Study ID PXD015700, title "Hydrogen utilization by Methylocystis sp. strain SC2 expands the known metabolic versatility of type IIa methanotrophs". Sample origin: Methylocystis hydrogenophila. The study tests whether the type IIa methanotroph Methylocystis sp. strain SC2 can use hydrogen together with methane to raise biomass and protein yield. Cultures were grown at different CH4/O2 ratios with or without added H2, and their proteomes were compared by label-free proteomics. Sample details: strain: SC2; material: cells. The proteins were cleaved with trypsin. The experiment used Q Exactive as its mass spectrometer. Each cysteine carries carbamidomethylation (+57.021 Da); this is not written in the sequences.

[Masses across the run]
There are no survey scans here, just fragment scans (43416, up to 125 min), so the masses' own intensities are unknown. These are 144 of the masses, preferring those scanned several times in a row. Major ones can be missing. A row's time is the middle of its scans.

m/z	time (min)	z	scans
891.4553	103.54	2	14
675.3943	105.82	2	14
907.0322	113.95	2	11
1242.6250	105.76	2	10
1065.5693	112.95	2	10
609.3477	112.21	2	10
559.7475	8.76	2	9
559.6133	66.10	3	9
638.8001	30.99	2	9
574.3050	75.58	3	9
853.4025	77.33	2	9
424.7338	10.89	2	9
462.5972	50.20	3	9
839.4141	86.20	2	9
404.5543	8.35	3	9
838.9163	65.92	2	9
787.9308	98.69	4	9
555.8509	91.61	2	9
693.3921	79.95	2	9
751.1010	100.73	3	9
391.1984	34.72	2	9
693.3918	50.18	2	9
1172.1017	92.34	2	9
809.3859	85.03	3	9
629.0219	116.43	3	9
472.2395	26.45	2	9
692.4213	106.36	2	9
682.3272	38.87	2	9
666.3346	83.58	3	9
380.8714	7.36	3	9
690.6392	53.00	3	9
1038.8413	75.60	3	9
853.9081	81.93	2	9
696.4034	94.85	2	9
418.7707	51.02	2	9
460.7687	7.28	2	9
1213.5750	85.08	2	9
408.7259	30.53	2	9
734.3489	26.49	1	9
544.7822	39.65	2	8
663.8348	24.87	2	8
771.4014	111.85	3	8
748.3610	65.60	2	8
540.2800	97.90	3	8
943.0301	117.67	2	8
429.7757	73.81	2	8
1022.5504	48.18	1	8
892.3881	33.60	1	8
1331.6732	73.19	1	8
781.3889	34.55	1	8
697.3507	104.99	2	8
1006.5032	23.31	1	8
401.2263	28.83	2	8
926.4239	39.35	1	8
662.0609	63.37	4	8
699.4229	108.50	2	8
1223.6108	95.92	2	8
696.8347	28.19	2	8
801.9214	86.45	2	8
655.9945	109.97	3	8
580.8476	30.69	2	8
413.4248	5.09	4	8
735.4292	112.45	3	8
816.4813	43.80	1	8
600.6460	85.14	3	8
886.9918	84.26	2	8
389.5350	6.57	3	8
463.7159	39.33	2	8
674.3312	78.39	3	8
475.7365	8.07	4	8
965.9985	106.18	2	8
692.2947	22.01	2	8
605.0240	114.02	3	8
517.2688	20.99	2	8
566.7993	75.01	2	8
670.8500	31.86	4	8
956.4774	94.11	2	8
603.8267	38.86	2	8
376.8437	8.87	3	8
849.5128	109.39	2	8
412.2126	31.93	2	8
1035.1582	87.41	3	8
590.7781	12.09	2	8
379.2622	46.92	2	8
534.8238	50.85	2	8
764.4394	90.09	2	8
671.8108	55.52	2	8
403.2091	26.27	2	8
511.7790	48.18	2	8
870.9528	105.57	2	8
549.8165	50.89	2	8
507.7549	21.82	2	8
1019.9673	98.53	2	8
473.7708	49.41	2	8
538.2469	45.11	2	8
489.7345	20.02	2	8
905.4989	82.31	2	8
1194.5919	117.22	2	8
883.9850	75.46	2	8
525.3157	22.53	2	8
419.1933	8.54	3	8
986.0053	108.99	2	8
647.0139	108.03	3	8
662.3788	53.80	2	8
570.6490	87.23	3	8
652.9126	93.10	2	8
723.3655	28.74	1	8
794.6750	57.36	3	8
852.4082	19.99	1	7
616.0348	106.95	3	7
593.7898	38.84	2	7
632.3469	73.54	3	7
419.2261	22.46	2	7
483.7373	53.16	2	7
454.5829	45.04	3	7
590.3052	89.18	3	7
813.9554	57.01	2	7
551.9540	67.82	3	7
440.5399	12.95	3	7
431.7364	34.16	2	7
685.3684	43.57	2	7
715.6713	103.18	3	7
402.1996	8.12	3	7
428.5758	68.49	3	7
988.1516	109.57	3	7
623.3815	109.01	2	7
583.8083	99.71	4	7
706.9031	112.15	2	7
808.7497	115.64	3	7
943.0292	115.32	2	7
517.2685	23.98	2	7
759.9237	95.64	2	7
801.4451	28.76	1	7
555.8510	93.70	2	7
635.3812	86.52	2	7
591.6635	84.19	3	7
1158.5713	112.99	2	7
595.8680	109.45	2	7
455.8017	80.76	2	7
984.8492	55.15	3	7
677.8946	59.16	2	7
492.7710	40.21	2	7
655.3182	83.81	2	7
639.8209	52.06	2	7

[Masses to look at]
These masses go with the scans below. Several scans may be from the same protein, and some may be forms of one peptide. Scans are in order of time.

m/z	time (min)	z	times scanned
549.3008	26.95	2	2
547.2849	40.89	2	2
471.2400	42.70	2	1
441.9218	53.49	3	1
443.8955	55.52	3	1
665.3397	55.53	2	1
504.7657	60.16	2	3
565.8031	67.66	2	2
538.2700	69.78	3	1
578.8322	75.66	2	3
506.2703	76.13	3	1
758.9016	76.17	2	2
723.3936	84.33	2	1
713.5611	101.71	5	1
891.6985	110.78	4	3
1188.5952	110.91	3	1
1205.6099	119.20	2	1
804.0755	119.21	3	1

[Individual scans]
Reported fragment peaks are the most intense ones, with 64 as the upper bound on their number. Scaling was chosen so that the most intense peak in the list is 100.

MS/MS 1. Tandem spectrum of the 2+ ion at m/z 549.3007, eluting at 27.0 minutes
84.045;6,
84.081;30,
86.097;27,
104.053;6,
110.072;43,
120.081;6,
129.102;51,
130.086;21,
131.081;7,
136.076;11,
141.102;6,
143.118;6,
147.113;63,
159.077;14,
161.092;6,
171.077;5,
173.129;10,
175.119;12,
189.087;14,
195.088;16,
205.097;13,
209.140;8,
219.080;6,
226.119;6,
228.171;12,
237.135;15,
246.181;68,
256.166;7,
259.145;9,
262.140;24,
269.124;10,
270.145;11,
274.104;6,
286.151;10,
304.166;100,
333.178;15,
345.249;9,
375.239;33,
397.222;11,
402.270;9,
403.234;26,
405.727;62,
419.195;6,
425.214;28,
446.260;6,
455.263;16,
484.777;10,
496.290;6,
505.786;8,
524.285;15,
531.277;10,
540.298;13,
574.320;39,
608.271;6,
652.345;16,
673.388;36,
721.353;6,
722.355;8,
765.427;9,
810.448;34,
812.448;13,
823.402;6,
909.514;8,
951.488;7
Proposed sequence: none found

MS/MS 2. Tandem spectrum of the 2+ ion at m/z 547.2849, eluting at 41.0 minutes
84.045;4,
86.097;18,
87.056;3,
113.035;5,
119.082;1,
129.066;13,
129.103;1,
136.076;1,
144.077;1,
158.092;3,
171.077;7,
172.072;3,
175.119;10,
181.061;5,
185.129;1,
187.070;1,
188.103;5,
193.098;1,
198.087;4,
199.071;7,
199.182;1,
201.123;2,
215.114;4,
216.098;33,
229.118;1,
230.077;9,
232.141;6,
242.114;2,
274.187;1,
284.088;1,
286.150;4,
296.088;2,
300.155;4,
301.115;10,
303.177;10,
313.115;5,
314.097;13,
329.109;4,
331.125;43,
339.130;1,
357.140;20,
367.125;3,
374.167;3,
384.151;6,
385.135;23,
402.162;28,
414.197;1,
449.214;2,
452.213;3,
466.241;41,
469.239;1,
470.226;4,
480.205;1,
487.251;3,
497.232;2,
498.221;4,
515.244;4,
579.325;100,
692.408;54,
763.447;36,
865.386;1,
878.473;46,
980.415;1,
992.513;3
Proposed sequence: TNDAIIYAGR (0.99)
Peak assignments: imm(L/I) (86.10); imm(N) (87.06); internal-AG (129.07); imm(Y) (136.08); y1-NH3 (158.09); y1 (175.12); internal-AI (185.13); internal-DA (187.07); a2 (188.10); b2-H2O (198.09); b2-NH3 (199.07); y2-NH3 (215.11); b2 (216.10); internal-ND (230.08); y2 (232.14); y3-NH3 (286.15); internal-DAI (300.16); internal-NDA (301.12); y3 (303.18); b3-H2O (313.12); b3-NH3 (314.10); b3 (331.13); a4 (374.17); b4-H2O (384.15); b4-NH3 (385.14); b4 (402.16); internal-NDAI (414.20); y4-NH3 (449.21); y4 (466.24); a5 (487.25); b5-H2O (497.23); b5-NH3 (498.22); b5 (515.24); y5 (579.33); y6 (692.41); y7 (763.45); y8 (878.47); y9 (992.51)

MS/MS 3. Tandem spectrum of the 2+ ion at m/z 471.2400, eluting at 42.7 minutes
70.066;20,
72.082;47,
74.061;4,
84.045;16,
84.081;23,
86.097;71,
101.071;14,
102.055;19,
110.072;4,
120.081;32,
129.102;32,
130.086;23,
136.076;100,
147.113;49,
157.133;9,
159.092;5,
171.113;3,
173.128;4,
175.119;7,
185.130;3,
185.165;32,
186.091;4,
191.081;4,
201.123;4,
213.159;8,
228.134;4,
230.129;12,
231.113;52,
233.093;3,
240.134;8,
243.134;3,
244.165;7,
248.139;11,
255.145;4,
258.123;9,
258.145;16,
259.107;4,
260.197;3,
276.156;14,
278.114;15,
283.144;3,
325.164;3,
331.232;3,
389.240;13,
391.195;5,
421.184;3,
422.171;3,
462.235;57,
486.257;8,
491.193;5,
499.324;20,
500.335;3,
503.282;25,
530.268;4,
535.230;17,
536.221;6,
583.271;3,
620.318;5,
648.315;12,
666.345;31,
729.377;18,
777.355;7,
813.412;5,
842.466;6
Proposed sequence: QFYNLEK (0.99)
Peak assignments: imm(E-H2O) (84.05); imm(K-NH3) (84.08); imm(L/I) (86.10); a1 (101.07); imm(E) (102.06); imm(F) (120.08); y1-H2O (129.10); y1-NH3 (130.09); imm(Y) (136.08); y1 (147.11); internal-NL (228.13); internal-LE (243.13); a2 (248.14); b2-H2O (258.12); y2-H2O (258.15); b2-NH3 (259.11); y2 (276.16); internal-YN (278.11); y5-NH3²⁺ (325.16); y3 (389.24); internal-YNL (391.20); b3-H2O (421.18); b3-NH3 (422.17); prec-H2O²⁺ (462.24); y4-NH3 (486.26); y4 (503.28); b4-H2O (535.23); b5-H2O (648.32); y5 (666.35); b6-H2O (777.36); y6 (813.41)

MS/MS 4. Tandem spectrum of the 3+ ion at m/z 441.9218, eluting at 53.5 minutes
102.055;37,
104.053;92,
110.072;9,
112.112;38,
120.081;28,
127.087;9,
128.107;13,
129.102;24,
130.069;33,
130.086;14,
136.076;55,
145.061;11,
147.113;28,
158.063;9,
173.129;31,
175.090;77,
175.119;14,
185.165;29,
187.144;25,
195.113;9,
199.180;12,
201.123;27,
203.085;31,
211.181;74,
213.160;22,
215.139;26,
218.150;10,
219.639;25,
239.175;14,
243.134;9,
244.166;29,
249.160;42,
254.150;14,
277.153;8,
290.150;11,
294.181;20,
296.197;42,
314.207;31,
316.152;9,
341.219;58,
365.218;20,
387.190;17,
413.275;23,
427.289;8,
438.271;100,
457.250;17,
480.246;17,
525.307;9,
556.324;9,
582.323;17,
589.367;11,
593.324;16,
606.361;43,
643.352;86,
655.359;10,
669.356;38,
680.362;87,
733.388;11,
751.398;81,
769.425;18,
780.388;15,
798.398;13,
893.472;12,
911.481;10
Proposed sequence: VTIVLESGSPPPK (0.99)
Peak assignments: imm(E) (102.06); y1-H2O (129.10); y1-NH3 (130.09); y1 (147.11); a2 (173.13); b2 (201.12); y4²⁺ (219.64); y2 (244.17); y5-H2O²⁺ (254.15); b3-H2O (296.20); b3 (314.21); y3 (341.22); internal-LESG (387.19); b4 (413.28); internal-TIVL (427.29); y4 (438.27); y5 (525.31); y6 (582.32); y7 (669.36); y8-H2O (780.39); y8 (798.40); y9-H2O (893.47); y9 (911.48)
Apparently also in the isolation window: MASLDAFK (2+, m/z 441.72): b2 (203.09); y2 (294.18); y3 (365.22); y4 (480.25); y6 (680.36); y7 (751.40)

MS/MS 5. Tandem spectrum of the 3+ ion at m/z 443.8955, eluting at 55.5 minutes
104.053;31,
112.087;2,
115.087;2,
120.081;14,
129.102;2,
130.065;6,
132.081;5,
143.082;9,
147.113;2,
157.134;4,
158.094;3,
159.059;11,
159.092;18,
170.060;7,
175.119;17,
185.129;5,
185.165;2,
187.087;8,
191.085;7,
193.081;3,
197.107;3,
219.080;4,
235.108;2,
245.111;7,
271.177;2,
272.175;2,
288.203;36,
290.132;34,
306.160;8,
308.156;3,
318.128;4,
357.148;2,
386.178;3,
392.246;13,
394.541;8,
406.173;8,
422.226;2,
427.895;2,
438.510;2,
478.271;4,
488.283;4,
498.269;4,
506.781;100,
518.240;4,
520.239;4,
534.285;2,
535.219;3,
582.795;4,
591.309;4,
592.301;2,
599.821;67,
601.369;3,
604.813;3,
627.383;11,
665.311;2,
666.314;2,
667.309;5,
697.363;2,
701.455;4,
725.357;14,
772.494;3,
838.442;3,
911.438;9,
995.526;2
Proposed sequence: MWGGDRPLEIR (0.99)
Peak assignments: imm(M) (104.05); imm(R-NH3) (112.09); y1-NH3 (158.09); imm(W) (159.09); y1 (175.12); y2-NH3 (271.18); y2 (288.20); a2 (290.13); b2 (318.13); internal-GGDR (386.18); y6²⁺ (392.25); y8²⁺ (478.27); y9-NH3²⁺ (498.27); y9²⁺ (506.78); y10-NH3²⁺ (591.31); y10²⁺ (599.82); y5 (627.38); y9-NH3 (995.53)

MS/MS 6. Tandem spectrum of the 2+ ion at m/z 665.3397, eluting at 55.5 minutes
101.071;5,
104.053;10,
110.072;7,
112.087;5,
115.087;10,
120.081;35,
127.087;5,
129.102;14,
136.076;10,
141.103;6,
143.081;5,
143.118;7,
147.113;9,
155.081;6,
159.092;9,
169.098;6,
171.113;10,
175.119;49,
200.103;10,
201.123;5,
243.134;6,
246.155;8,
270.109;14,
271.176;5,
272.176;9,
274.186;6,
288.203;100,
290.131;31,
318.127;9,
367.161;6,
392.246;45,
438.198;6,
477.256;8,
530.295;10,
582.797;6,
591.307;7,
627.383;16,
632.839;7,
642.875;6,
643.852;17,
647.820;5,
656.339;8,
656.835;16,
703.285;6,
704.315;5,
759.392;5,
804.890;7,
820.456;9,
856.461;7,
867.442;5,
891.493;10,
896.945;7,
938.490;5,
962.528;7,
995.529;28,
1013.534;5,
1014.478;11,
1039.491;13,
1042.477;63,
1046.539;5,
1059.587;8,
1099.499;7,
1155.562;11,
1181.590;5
The same neutral mass as scan 5, in a different charge state and at about the same time. Recurring here: that scan's b2, y1, y2, y5 and y6²⁺.
Proposed sequence: MWGGDRPLEIR (0.99)
Peak assignments: imm(M) (104.05); imm(R-NH3) (112.09); imm(W) (159.09); y1 (175.12); internal-LE (243.13); y2-NH3 (271.18); y2 (288.20); a2 (290.13); b2 (318.13); y6²⁺ (392.25); y10-NH3²⁺ (591.31); y5 (627.38); prec-H2O²⁺ (656.34); y9-NH3 (995.53); a9 (1014.48); b9 (1042.48); b10 (1155.56)

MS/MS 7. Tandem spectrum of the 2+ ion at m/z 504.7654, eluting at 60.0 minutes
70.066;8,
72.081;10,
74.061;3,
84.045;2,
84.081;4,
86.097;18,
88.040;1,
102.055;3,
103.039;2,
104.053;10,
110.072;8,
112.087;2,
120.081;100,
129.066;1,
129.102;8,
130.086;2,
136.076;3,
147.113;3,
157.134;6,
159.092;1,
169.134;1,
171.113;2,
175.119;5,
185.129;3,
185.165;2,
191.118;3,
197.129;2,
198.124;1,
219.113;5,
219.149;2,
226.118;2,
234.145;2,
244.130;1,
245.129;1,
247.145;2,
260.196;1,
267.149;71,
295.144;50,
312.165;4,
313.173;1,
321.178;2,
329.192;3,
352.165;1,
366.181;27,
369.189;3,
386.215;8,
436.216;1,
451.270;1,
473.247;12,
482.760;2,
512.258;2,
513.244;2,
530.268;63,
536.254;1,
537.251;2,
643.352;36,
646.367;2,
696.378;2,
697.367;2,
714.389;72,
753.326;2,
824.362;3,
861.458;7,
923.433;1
Proposed sequence: FFALGSGPGR (0.99)
Peak assignments: imm(P) (70.07); imm(L/I) (86.10); imm(R-NH3) (112.09); imm(F) (120.08); internal-AL-CO (157.13); internal-LG (171.11); y1 (175.12); internal-AL (185.13); internal-FA-CO (191.12); internal-FA (219.11); a2 (267.15); b2 (295.14); y3-NH3 (312.17); y7-H2O²⁺ (313.17); y3 (329.19); b3 (366.18); y4-NH3 (369.19); y4 (386.22); y5 (473.25); y6-H2O (512.26); y6-NH3 (513.24); y6 (530.27); y7 (643.35); y8-H2O (696.38); y8-NH3 (697.37); y8 (714.39); y9 (861.46)

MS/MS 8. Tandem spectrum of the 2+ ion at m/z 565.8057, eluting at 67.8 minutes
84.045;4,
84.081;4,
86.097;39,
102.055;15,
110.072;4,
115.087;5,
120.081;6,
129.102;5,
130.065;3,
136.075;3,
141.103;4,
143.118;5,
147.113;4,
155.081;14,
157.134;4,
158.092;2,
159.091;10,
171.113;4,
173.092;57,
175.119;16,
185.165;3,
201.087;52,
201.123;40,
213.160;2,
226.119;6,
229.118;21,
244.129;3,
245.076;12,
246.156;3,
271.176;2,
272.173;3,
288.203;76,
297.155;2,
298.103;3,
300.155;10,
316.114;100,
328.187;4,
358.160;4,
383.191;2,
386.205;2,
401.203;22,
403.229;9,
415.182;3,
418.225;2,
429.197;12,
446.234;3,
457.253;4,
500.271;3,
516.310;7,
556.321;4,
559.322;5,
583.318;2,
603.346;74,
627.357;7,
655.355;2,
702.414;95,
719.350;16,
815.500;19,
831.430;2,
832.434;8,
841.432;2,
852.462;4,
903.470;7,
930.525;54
Proposed sequence: AEDIVSIDLR (0.99)
Peak assignments: imm(E-H2O) (84.05); imm(L/I) (86.10); imm(E) (102.06); y1-NH3 (158.09); a2 (173.09); y1 (175.12); internal-IV-CO (185.17); b2 (201.09); internal-SI (201.12); internal-IV (213.16); internal-DI (229.12); internal-ED (245.08); y2-NH3 (271.18); y2 (288.20); b3-H2O (298.10); b3 (316.11); internal-DIV (328.19); internal-EDI (358.16); y3-NH3 (386.21); a4 (401.20); y3 (403.23); b4 (429.20); y8-NH3²⁺ (457.25); y4 (516.31); y5 (603.35); y6 (702.41); y7 (815.50); y8 (930.53)

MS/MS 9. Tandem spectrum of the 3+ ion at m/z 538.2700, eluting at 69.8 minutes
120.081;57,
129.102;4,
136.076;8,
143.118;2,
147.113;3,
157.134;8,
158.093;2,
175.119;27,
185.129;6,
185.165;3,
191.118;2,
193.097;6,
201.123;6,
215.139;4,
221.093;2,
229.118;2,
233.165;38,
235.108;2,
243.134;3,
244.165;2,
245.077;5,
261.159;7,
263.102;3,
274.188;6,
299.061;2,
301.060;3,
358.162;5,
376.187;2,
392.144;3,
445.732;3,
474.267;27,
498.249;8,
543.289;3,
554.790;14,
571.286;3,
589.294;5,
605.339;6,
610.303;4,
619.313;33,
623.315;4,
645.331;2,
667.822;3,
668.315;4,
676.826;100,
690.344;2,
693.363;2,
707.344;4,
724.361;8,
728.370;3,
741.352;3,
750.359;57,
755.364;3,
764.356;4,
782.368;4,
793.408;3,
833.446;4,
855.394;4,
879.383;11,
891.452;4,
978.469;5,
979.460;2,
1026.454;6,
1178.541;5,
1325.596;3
Proposed sequence: LFDELSYRDLADR (0.99)
Peak assignments: imm(F) (120.08); imm(Y) (136.08); internal-LA-CO (157.13); y1-NH3 (158.09); y1 (175.12); internal-LA (185.13); internal-LS (201.12); internal-EL-CO (215.14); internal-DL (229.12); a2 (233.17); internal-FD-CO (235.11); internal-EL (243.13); internal-DE (245.08); b2 (261.16); internal-FD (263.10); internal-DEL (358.16); b3 (376.19); internal-FDE (392.14); y7-H2O²⁺ (445.73); y4 (474.27); y8²⁺ (498.25); y9²⁺ (554.79); y5-H2O (571.29); y5 (589.29); y10-H2O²⁺ (610.30); y10²⁺ (619.31); y11-H2O²⁺ (667.82); y11-NH3²⁺ (668.32); y11²⁺ (676.83); y6-NH3 (728.37); y12-H2O²⁺ (741.35); y12²⁺ (750.36); y8-NH3 (978.47)

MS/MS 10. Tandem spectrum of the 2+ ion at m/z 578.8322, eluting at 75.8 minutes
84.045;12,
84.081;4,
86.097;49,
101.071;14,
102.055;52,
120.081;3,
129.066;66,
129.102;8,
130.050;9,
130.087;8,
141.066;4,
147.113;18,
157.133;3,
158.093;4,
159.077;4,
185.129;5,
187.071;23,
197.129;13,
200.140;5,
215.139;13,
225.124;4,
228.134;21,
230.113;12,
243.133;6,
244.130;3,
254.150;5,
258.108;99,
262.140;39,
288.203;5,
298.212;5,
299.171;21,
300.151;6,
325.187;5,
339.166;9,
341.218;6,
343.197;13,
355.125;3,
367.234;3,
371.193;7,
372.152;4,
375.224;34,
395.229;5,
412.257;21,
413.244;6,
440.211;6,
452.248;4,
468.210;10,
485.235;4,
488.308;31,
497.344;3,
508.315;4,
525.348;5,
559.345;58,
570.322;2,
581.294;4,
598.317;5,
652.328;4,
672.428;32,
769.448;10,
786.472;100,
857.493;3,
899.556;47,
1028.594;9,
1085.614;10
Proposed sequence: AGEINLALLDK (0.99)
Peak assignments: imm(E-H2O) (84.05); imm(K-NH3) (84.08); imm(L/I) (86.10); a2 (101.07); imm(E) (102.06); b2 (129.07); y1-H2O (129.10); y1-NH3 (130.09); y1 (147.11); internal-LA-CO (157.13); internal-GE-CO (159.08); internal-LA (185.13); internal-GE (187.07); internal-IN-CO (200.14); internal-EI-CO (215.14); internal-EI-H2O (225.12); internal-IN (228.13); a3 (230.11); internal-EI (243.13); y2-H2O (244.13); b3 (258.11); y2 (262.14); internal-LAL (298.21); internal-NLA (299.17); internal-INL (341.22); a4 (343.20); b4 (371.19); y3 (375.22); internal-INLA (412.26); b5-NH3 (468.21); b5 (485.24); y4 (488.31); y5 (559.35); prec-NH3²⁺ (570.32); b6-NH3 (581.29); b6 (598.32); b7-NH3 (652.33); y6 (672.43); y7-NH3 (769.45); y7 (786.47); y8 (899.56); y9 (1028.59); y10 (1085.61)

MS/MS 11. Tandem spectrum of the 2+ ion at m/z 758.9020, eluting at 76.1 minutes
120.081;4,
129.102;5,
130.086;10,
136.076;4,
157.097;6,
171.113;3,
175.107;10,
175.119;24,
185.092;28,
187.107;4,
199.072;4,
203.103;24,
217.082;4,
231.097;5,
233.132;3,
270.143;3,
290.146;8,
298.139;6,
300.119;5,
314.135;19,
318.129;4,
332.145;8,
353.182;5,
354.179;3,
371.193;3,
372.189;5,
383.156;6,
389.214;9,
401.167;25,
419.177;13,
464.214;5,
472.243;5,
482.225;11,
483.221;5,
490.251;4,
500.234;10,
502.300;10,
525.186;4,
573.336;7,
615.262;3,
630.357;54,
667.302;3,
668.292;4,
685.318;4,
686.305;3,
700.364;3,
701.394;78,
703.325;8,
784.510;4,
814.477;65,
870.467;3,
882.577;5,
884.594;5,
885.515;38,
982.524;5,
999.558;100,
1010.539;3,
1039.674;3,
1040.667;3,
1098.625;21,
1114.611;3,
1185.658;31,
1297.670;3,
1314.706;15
Proposed sequence: TTESVNALAGALVDR (0.99)
Peak assignments: a2 (175.11); y1 (175.12); b2-H2O (185.09); internal-SV (187.11); internal-ES-H2O (199.07); b2 (203.10); internal-ES (217.08); internal-TE (231.10); y2 (290.15); internal-TES-H2O (300.12); b3-H2O (314.14); internal-TES (318.13); b3 (332.15); y3-NH3 (372.19); y3 (389.21); b4-H2O (401.17); b4 (419.18); b5-H2O (500.23); y4 (502.30); y5 (573.34); b6-NH3 (615.26); y6 (630.36); b7-H2O (685.32); b7-NH3 (686.31); y7 (701.39); b7 (703.33); y8 (814.48); y9 (885.52); y10-NH3 (982.52); y10 (999.56); y11 (1098.63); y12 (1185.66); y13-NH3 (1297.67); y13 (1314.71)

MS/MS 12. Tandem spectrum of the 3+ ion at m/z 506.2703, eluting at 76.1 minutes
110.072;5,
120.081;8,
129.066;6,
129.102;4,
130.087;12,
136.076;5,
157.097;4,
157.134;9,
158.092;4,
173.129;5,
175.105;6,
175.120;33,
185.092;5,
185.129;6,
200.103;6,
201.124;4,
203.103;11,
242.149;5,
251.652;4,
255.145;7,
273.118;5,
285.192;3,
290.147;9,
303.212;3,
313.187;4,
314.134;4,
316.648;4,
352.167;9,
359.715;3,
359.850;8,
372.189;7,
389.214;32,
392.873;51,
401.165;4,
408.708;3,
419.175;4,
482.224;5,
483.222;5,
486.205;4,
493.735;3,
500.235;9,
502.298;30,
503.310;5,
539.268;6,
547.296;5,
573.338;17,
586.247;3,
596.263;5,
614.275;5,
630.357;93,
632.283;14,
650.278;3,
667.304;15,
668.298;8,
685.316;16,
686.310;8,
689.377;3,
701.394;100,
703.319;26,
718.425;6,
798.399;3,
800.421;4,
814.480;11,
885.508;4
The same neutral mass as scan 11, at another charge and at about the same time. Shared peaks include that scan's y2, y3, y4, y5, y6, y7, y8 and y9.
Proposed sequence: TTESVNALAGALVDR (0.99)
Peak assignments: internal-AG (129.07); internal-AL-CO (157.13); y1-NH3 (158.09); a2 (175.11); y1 (175.12); b2-H2O (185.09); internal-AL (185.13); internal-AGA (200.10); b2 (203.10); internal-LAG (242.15); y4²⁺ (251.65); y2-NH3 (273.12); y2 (290.15); internal-ALAG (313.19); b3-H2O (314.13); y3-NH3 (372.19); y3 (389.21); b4-H2O (401.17); b4 (419.18); b5-H2O (500.24); y4 (502.30); y5 (573.34); b6-H2O (614.28); y6 (630.36); b6 (632.28); b7-H2O (685.32); b7-NH3 (686.31); y7 (701.39); b7 (703.32); b8-H2O (798.40); y8 (814.48); y9 (885.51)

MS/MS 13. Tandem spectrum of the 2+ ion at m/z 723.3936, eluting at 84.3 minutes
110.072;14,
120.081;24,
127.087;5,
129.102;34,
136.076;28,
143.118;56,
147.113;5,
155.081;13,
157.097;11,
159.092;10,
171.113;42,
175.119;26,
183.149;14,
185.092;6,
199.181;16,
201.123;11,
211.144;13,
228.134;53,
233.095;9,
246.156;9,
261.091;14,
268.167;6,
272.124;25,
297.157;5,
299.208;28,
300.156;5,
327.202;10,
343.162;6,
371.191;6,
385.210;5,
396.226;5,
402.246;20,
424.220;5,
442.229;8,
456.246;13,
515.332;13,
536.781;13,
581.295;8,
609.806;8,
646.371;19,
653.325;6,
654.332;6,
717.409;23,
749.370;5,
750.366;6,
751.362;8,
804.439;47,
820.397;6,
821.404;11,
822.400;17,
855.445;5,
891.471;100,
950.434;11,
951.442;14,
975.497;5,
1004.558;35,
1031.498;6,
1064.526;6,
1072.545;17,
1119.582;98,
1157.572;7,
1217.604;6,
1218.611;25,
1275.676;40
Proposed sequence: AVGVDLSSAMLGVAR (0.99)
Peak assignments: internal-VG-CO (129.10); a2 (143.12); internal-VG (157.10); b2 (171.11); y1 (175.12); internal-LS (201.12); b3 (228.13); y2 (246.16); internal-GVD (272.12); a4 (299.21); b4 (327.20); internal-VGVD (371.19); internal-GVDL (385.21); y4 (402.25); b5-H2O (424.22); b5 (442.23); y5 (515.33); y6 (646.37); y7 (717.41); y8 (804.44); y9 (891.47); y10 (1004.56); y11 (1119.58); y13 (1275.68)

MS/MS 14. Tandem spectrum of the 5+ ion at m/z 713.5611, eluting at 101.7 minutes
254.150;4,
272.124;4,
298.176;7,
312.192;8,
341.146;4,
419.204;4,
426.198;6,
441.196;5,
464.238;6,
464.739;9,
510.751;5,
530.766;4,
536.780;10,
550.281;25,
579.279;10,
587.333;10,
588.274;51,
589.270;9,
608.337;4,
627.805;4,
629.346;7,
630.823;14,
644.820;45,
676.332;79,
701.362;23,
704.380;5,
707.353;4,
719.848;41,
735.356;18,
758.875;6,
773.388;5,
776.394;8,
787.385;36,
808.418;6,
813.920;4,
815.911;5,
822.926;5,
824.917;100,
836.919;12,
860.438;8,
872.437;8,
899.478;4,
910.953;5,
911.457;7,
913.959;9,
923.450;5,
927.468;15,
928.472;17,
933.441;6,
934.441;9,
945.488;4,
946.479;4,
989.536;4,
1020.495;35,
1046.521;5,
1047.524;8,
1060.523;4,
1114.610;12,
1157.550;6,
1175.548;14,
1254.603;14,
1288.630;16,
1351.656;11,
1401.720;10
Proposed sequence: AHELHFPLDDIIDGVATAPLSPPHPDFVQAMGR (0.99)
Peak assignments: internal-DGV (272.12); internal-PLS (298.18); internal-SPPH (419.20); internal-PLDD (441.20); y9²⁺ (510.75); b9²⁺ (530.77); y15³⁺ (550.28); y10²⁺ (579.28); b10²⁺ (588.27); y11²⁺ (627.81); b11²⁺ (644.82); y12²⁺ (676.33); b12²⁺ (701.36); y13²⁺ (719.85); b6 (735.36); b13²⁺ (758.88); y14²⁺ (776.39); b14²⁺ (787.39); y7 (808.42); y15-H2O²⁺ (815.91); y15²⁺ (824.92); b15²⁺ (836.92); y16²⁺ (860.44); b16²⁺ (872.44); y17²⁺ (910.95); y26³⁺ (911.46); b17-H2O²⁺ (913.96); b8 (945.49); y18²⁺ (946.48); y9 (1020.50); b9 (1060.52); y10 (1157.55); b10 (1175.55); y11 (1254.60); b11 (1288.63); y12 (1351.66); b12 (1401.72)
Apparently also in the isolation window: LPEGEYPFIYPQDPFAPR (3+, m/z 712.69): y5 (587.33); y8 (927.47); b8 (933.44); b9 (1046.52)

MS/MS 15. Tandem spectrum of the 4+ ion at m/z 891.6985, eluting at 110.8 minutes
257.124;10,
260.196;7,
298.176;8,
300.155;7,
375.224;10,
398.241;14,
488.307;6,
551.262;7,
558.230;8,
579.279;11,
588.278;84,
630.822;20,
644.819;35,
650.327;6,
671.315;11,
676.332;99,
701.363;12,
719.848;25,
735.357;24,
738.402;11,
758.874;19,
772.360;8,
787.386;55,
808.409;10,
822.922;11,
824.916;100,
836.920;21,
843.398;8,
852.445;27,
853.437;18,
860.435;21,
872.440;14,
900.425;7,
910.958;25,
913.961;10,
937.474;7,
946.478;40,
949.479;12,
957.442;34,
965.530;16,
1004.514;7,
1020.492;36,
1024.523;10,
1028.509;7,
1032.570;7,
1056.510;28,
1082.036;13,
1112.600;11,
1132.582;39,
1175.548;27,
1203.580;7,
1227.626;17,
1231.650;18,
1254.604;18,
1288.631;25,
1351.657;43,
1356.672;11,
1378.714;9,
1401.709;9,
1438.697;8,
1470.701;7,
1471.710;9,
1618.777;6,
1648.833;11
The same neutral mass as scan 14, at another charge, but 9 min later. Recurring here: scan 14's y11, y12, y12²⁺, y13²⁺, y15²⁺, y16²⁺, y17²⁺ and y18²⁺.
Proposed sequence: AHELHFPLDDIIDGVATAPLSPPHPDFVQAMGR (0.99)
Peak assignments: internal-PLS (298.18); y10²⁺ (579.28); b11²⁺ (644.82); y12²⁺ (676.33); b12²⁺ (701.36); y13²⁺ (719.85); b6 (735.36); b13²⁺ (758.87); b14²⁺ (787.39); y7 (808.41); y15²⁺ (824.92); b15²⁺ (836.92); y16²⁺ (860.44); b16²⁺ (872.44); y17²⁺ (910.96); b17-H2O²⁺ (913.96); y18-H2O²⁺ (937.47); y18²⁺ (946.48); b18-H2O²⁺ (949.48); y9 (1020.49); y20²⁺ (1024.52); y21²⁺ (1082.04); b10 (1175.55); y11 (1254.60); b11 (1288.63); y12 (1351.66); b12 (1401.71); y13 (1438.70); y15 (1648.83)

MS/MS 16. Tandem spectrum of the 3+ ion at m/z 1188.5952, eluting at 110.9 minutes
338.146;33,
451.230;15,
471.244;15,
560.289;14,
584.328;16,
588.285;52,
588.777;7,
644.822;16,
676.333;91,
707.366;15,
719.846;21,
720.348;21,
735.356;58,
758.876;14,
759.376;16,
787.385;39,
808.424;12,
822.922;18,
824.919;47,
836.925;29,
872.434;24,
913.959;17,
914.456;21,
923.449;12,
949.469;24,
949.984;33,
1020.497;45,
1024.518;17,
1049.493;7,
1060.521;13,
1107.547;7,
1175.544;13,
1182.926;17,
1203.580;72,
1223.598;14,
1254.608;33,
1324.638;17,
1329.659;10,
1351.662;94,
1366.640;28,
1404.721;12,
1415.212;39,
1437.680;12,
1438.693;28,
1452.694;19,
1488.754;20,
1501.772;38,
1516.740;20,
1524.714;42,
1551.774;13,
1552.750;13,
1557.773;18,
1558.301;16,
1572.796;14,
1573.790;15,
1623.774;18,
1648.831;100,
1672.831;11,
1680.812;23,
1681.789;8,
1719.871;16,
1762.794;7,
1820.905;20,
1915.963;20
The same neutral mass as scan 15, at another charge and at about the same time. Recurring here: that scan's y11, y12, y12²⁺, y13, y13²⁺, y15, y15²⁺ and y20²⁺.
Proposed sequence: AHELHFPLDDIIDGVATAPLSPPHPDFVQAMGR (0.99)
Peak assignments: b3 (338.15); b4 (451.23); b5 (588.29); b11²⁺ (644.82); y12²⁺ (676.33); a6 (707.37); y13²⁺ (719.85); y13²⁺ 13C (720.35); b6 (735.36); b13²⁺ (758.88); b13²⁺ 13C (759.38); b14²⁺ (787.39); y7 (808.42); y15²⁺ (824.92); b15²⁺ (836.93); b16²⁺ (872.43); b17-H2O²⁺ (913.96); b17-H2O²⁺ 13C (914.46); y8 (923.45); b18-H2O²⁺ (949.47); y9 (1020.50); y20²⁺ (1024.52); b9 (1060.52); b10 (1175.54); prec-NH3³⁺ (1182.93); y11 (1254.61); y12 (1351.66); y27²⁺ (1415.21); y13 (1438.69); y28²⁺ (1488.75); b28²⁺ (1501.77); b13 (1516.74); y14 (1551.77); b14 (1573.79); y15 (1648.83); b15 (1672.83); y16 (1719.87); y17 (1820.91); b18 (1915.96)

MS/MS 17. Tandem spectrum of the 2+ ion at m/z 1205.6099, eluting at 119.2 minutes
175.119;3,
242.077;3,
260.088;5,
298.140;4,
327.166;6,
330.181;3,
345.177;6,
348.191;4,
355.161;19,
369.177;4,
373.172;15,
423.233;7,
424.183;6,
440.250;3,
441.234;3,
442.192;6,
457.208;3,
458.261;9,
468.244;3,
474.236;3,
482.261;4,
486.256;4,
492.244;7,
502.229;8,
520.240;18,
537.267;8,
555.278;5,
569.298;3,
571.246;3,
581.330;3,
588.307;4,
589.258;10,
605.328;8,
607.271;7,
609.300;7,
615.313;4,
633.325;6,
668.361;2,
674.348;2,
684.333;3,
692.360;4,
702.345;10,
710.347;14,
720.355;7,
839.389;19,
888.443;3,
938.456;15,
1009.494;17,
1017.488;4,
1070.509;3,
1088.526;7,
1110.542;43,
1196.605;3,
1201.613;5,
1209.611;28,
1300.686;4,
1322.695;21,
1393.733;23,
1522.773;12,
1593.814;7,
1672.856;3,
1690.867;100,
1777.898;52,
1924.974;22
Proposed sequence: IDGSLFSPAEALVTAVETGETFR (0.99)
Peak assignments: y1 (175.12); internal-DGS-H2O (242.08); internal-DGS (260.09); internal-PAE (298.14); internal-SLF-H2O (330.18); a4 (345.18); internal-SLF (348.19); b4-H2O (355.16); internal-PAEA (369.18); b4 (373.17); y3 (423.23); a5 (458.26); b5-H2O (468.24); internal-PAEAL (482.26); b5 (486.26); internal-PAEALV (581.33); a6 (605.33); y5 (609.30); b6-H2O (615.31); b6 (633.33); a7 (692.36); b7-H2O (702.35); y6 (710.35); b7 (720.36); y7 (839.39); b9 (888.44); y8 (938.46); y9 (1009.49); b10 (1017.49); b11-H2O (1070.51); b11 (1088.53); y10 (1110.54); prec-H2O²⁺ (1196.61); b12 (1201.61); y11 (1209.61); b13 (1300.69); y12 (1322.70); y13 (1393.73); y14 (1522.77); y15 (1593.81); y16-H2O (1672.86); y16 (1690.87); y17 (1777.90); y18 (1924.97)

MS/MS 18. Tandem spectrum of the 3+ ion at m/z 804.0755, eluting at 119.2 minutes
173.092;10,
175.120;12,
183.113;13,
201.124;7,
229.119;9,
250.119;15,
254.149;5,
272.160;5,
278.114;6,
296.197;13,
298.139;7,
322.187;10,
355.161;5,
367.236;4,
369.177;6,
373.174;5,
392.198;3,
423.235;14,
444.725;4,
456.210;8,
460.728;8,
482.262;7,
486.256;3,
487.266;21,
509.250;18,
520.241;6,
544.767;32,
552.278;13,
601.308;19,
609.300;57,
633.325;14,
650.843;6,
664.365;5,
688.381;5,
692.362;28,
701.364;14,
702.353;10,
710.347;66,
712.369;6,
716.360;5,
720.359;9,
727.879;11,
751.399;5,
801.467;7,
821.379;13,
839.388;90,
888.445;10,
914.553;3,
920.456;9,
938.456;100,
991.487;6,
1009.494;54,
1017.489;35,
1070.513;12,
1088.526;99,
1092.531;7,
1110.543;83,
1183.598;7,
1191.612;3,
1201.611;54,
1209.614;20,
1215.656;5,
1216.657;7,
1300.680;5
Same neutral mass as scan 17, at another charge and at about the same time. Recurring here: scan 17's y3, y5, y6, y7, y8, y9, y10 and y11.
Proposed sequence: IDGSLFSPAEALVTAVETGETFR (0.99)
Peak assignments: internal-TA (173.09); y1 (175.12); a2 (201.12); b2 (229.12); internal-VTA-H2O (254.15); internal-VTA (272.16); internal-PAE (298.14); y2 (322.19); b4-H2O (355.16); internal-PAEA (369.18); b4 (373.17); y3 (423.24); y8-H2O²⁺ (460.73); internal-PAEAL (482.26); b5 (486.26); y4 (552.28); y5 (609.30); b6 (633.33); a7 (692.36); y6 (710.35); b7 (720.36); y7-H2O (821.38); y7 (839.39); b9 (888.45); y8-H2O (920.46); y8 (938.46); y9-H2O (991.49); y9 (1009.49); b10 (1017.49); b11-H2O (1070.51); b11 (1088.53); y10-H2O (1092.53); y10 (1110.54); b12-H2O (1183.60); b12 (1201.61); y11 (1209.61); b13 (1300.68)

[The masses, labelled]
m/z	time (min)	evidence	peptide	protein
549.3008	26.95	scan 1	unassigned	-
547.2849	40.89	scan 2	TNDAIIYAGR	mch
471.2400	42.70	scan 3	QFYNLEK	rsfS
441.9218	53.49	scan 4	VTIVLESGSPPPK	mch
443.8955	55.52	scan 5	MWGGDRPLEIR	rsfS
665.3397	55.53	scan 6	MWGGDRPLEIR	rsfS
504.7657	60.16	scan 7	FFALGSGPGR	mch
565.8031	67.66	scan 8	AEDIVSIDLR	rsfS
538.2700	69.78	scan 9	LFDELSYRDLADR	a variant or close relative of mch
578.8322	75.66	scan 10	AGEINLALLDK	mch
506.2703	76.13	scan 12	TTESVNALAGALVDR	mch
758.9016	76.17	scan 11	TTESVNALAGALVDR	mch
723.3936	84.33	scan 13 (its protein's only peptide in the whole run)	AVGVDLSSAMLGVAR	Metalloregulator ArsR/SmtB family transcription factor (A0ABX6EJK1) (rests on one peptide)
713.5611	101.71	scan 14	AHELHFPLDDIIDGVATAPLSPPHPDFVQAMGR	mch
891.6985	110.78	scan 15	AHELHFPLDDIIDGVATAPLSPPHPDFVQAMGR	mch
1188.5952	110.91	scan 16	AHELHFPLDDIIDGVATAPLSPPHPDFVQAMGR	mch
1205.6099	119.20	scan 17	IDGSLFSPAEALVTAVETGETFR	mch
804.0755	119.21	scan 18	IDGSLFSPAEALVTAVETGETFR	mch

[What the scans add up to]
- Scans 2, 4, 7, 9, 10, 11, 12, 14, 15, 16, 17 and 18: 8 peptides of Methenyltetrahydromethanopterin cyclohydrolase (mch, A0ABX6EIA6, Methylocystis rosea) or of its close relatives.
- Scans 3, 5, 6 and 8: 3 peptides of Ribosomal silencing factor RsfS (rsfS, A0A3G8M635, Methylocystis rosea). These scans cover residues 46-55 and 123-140 of its 142 residues.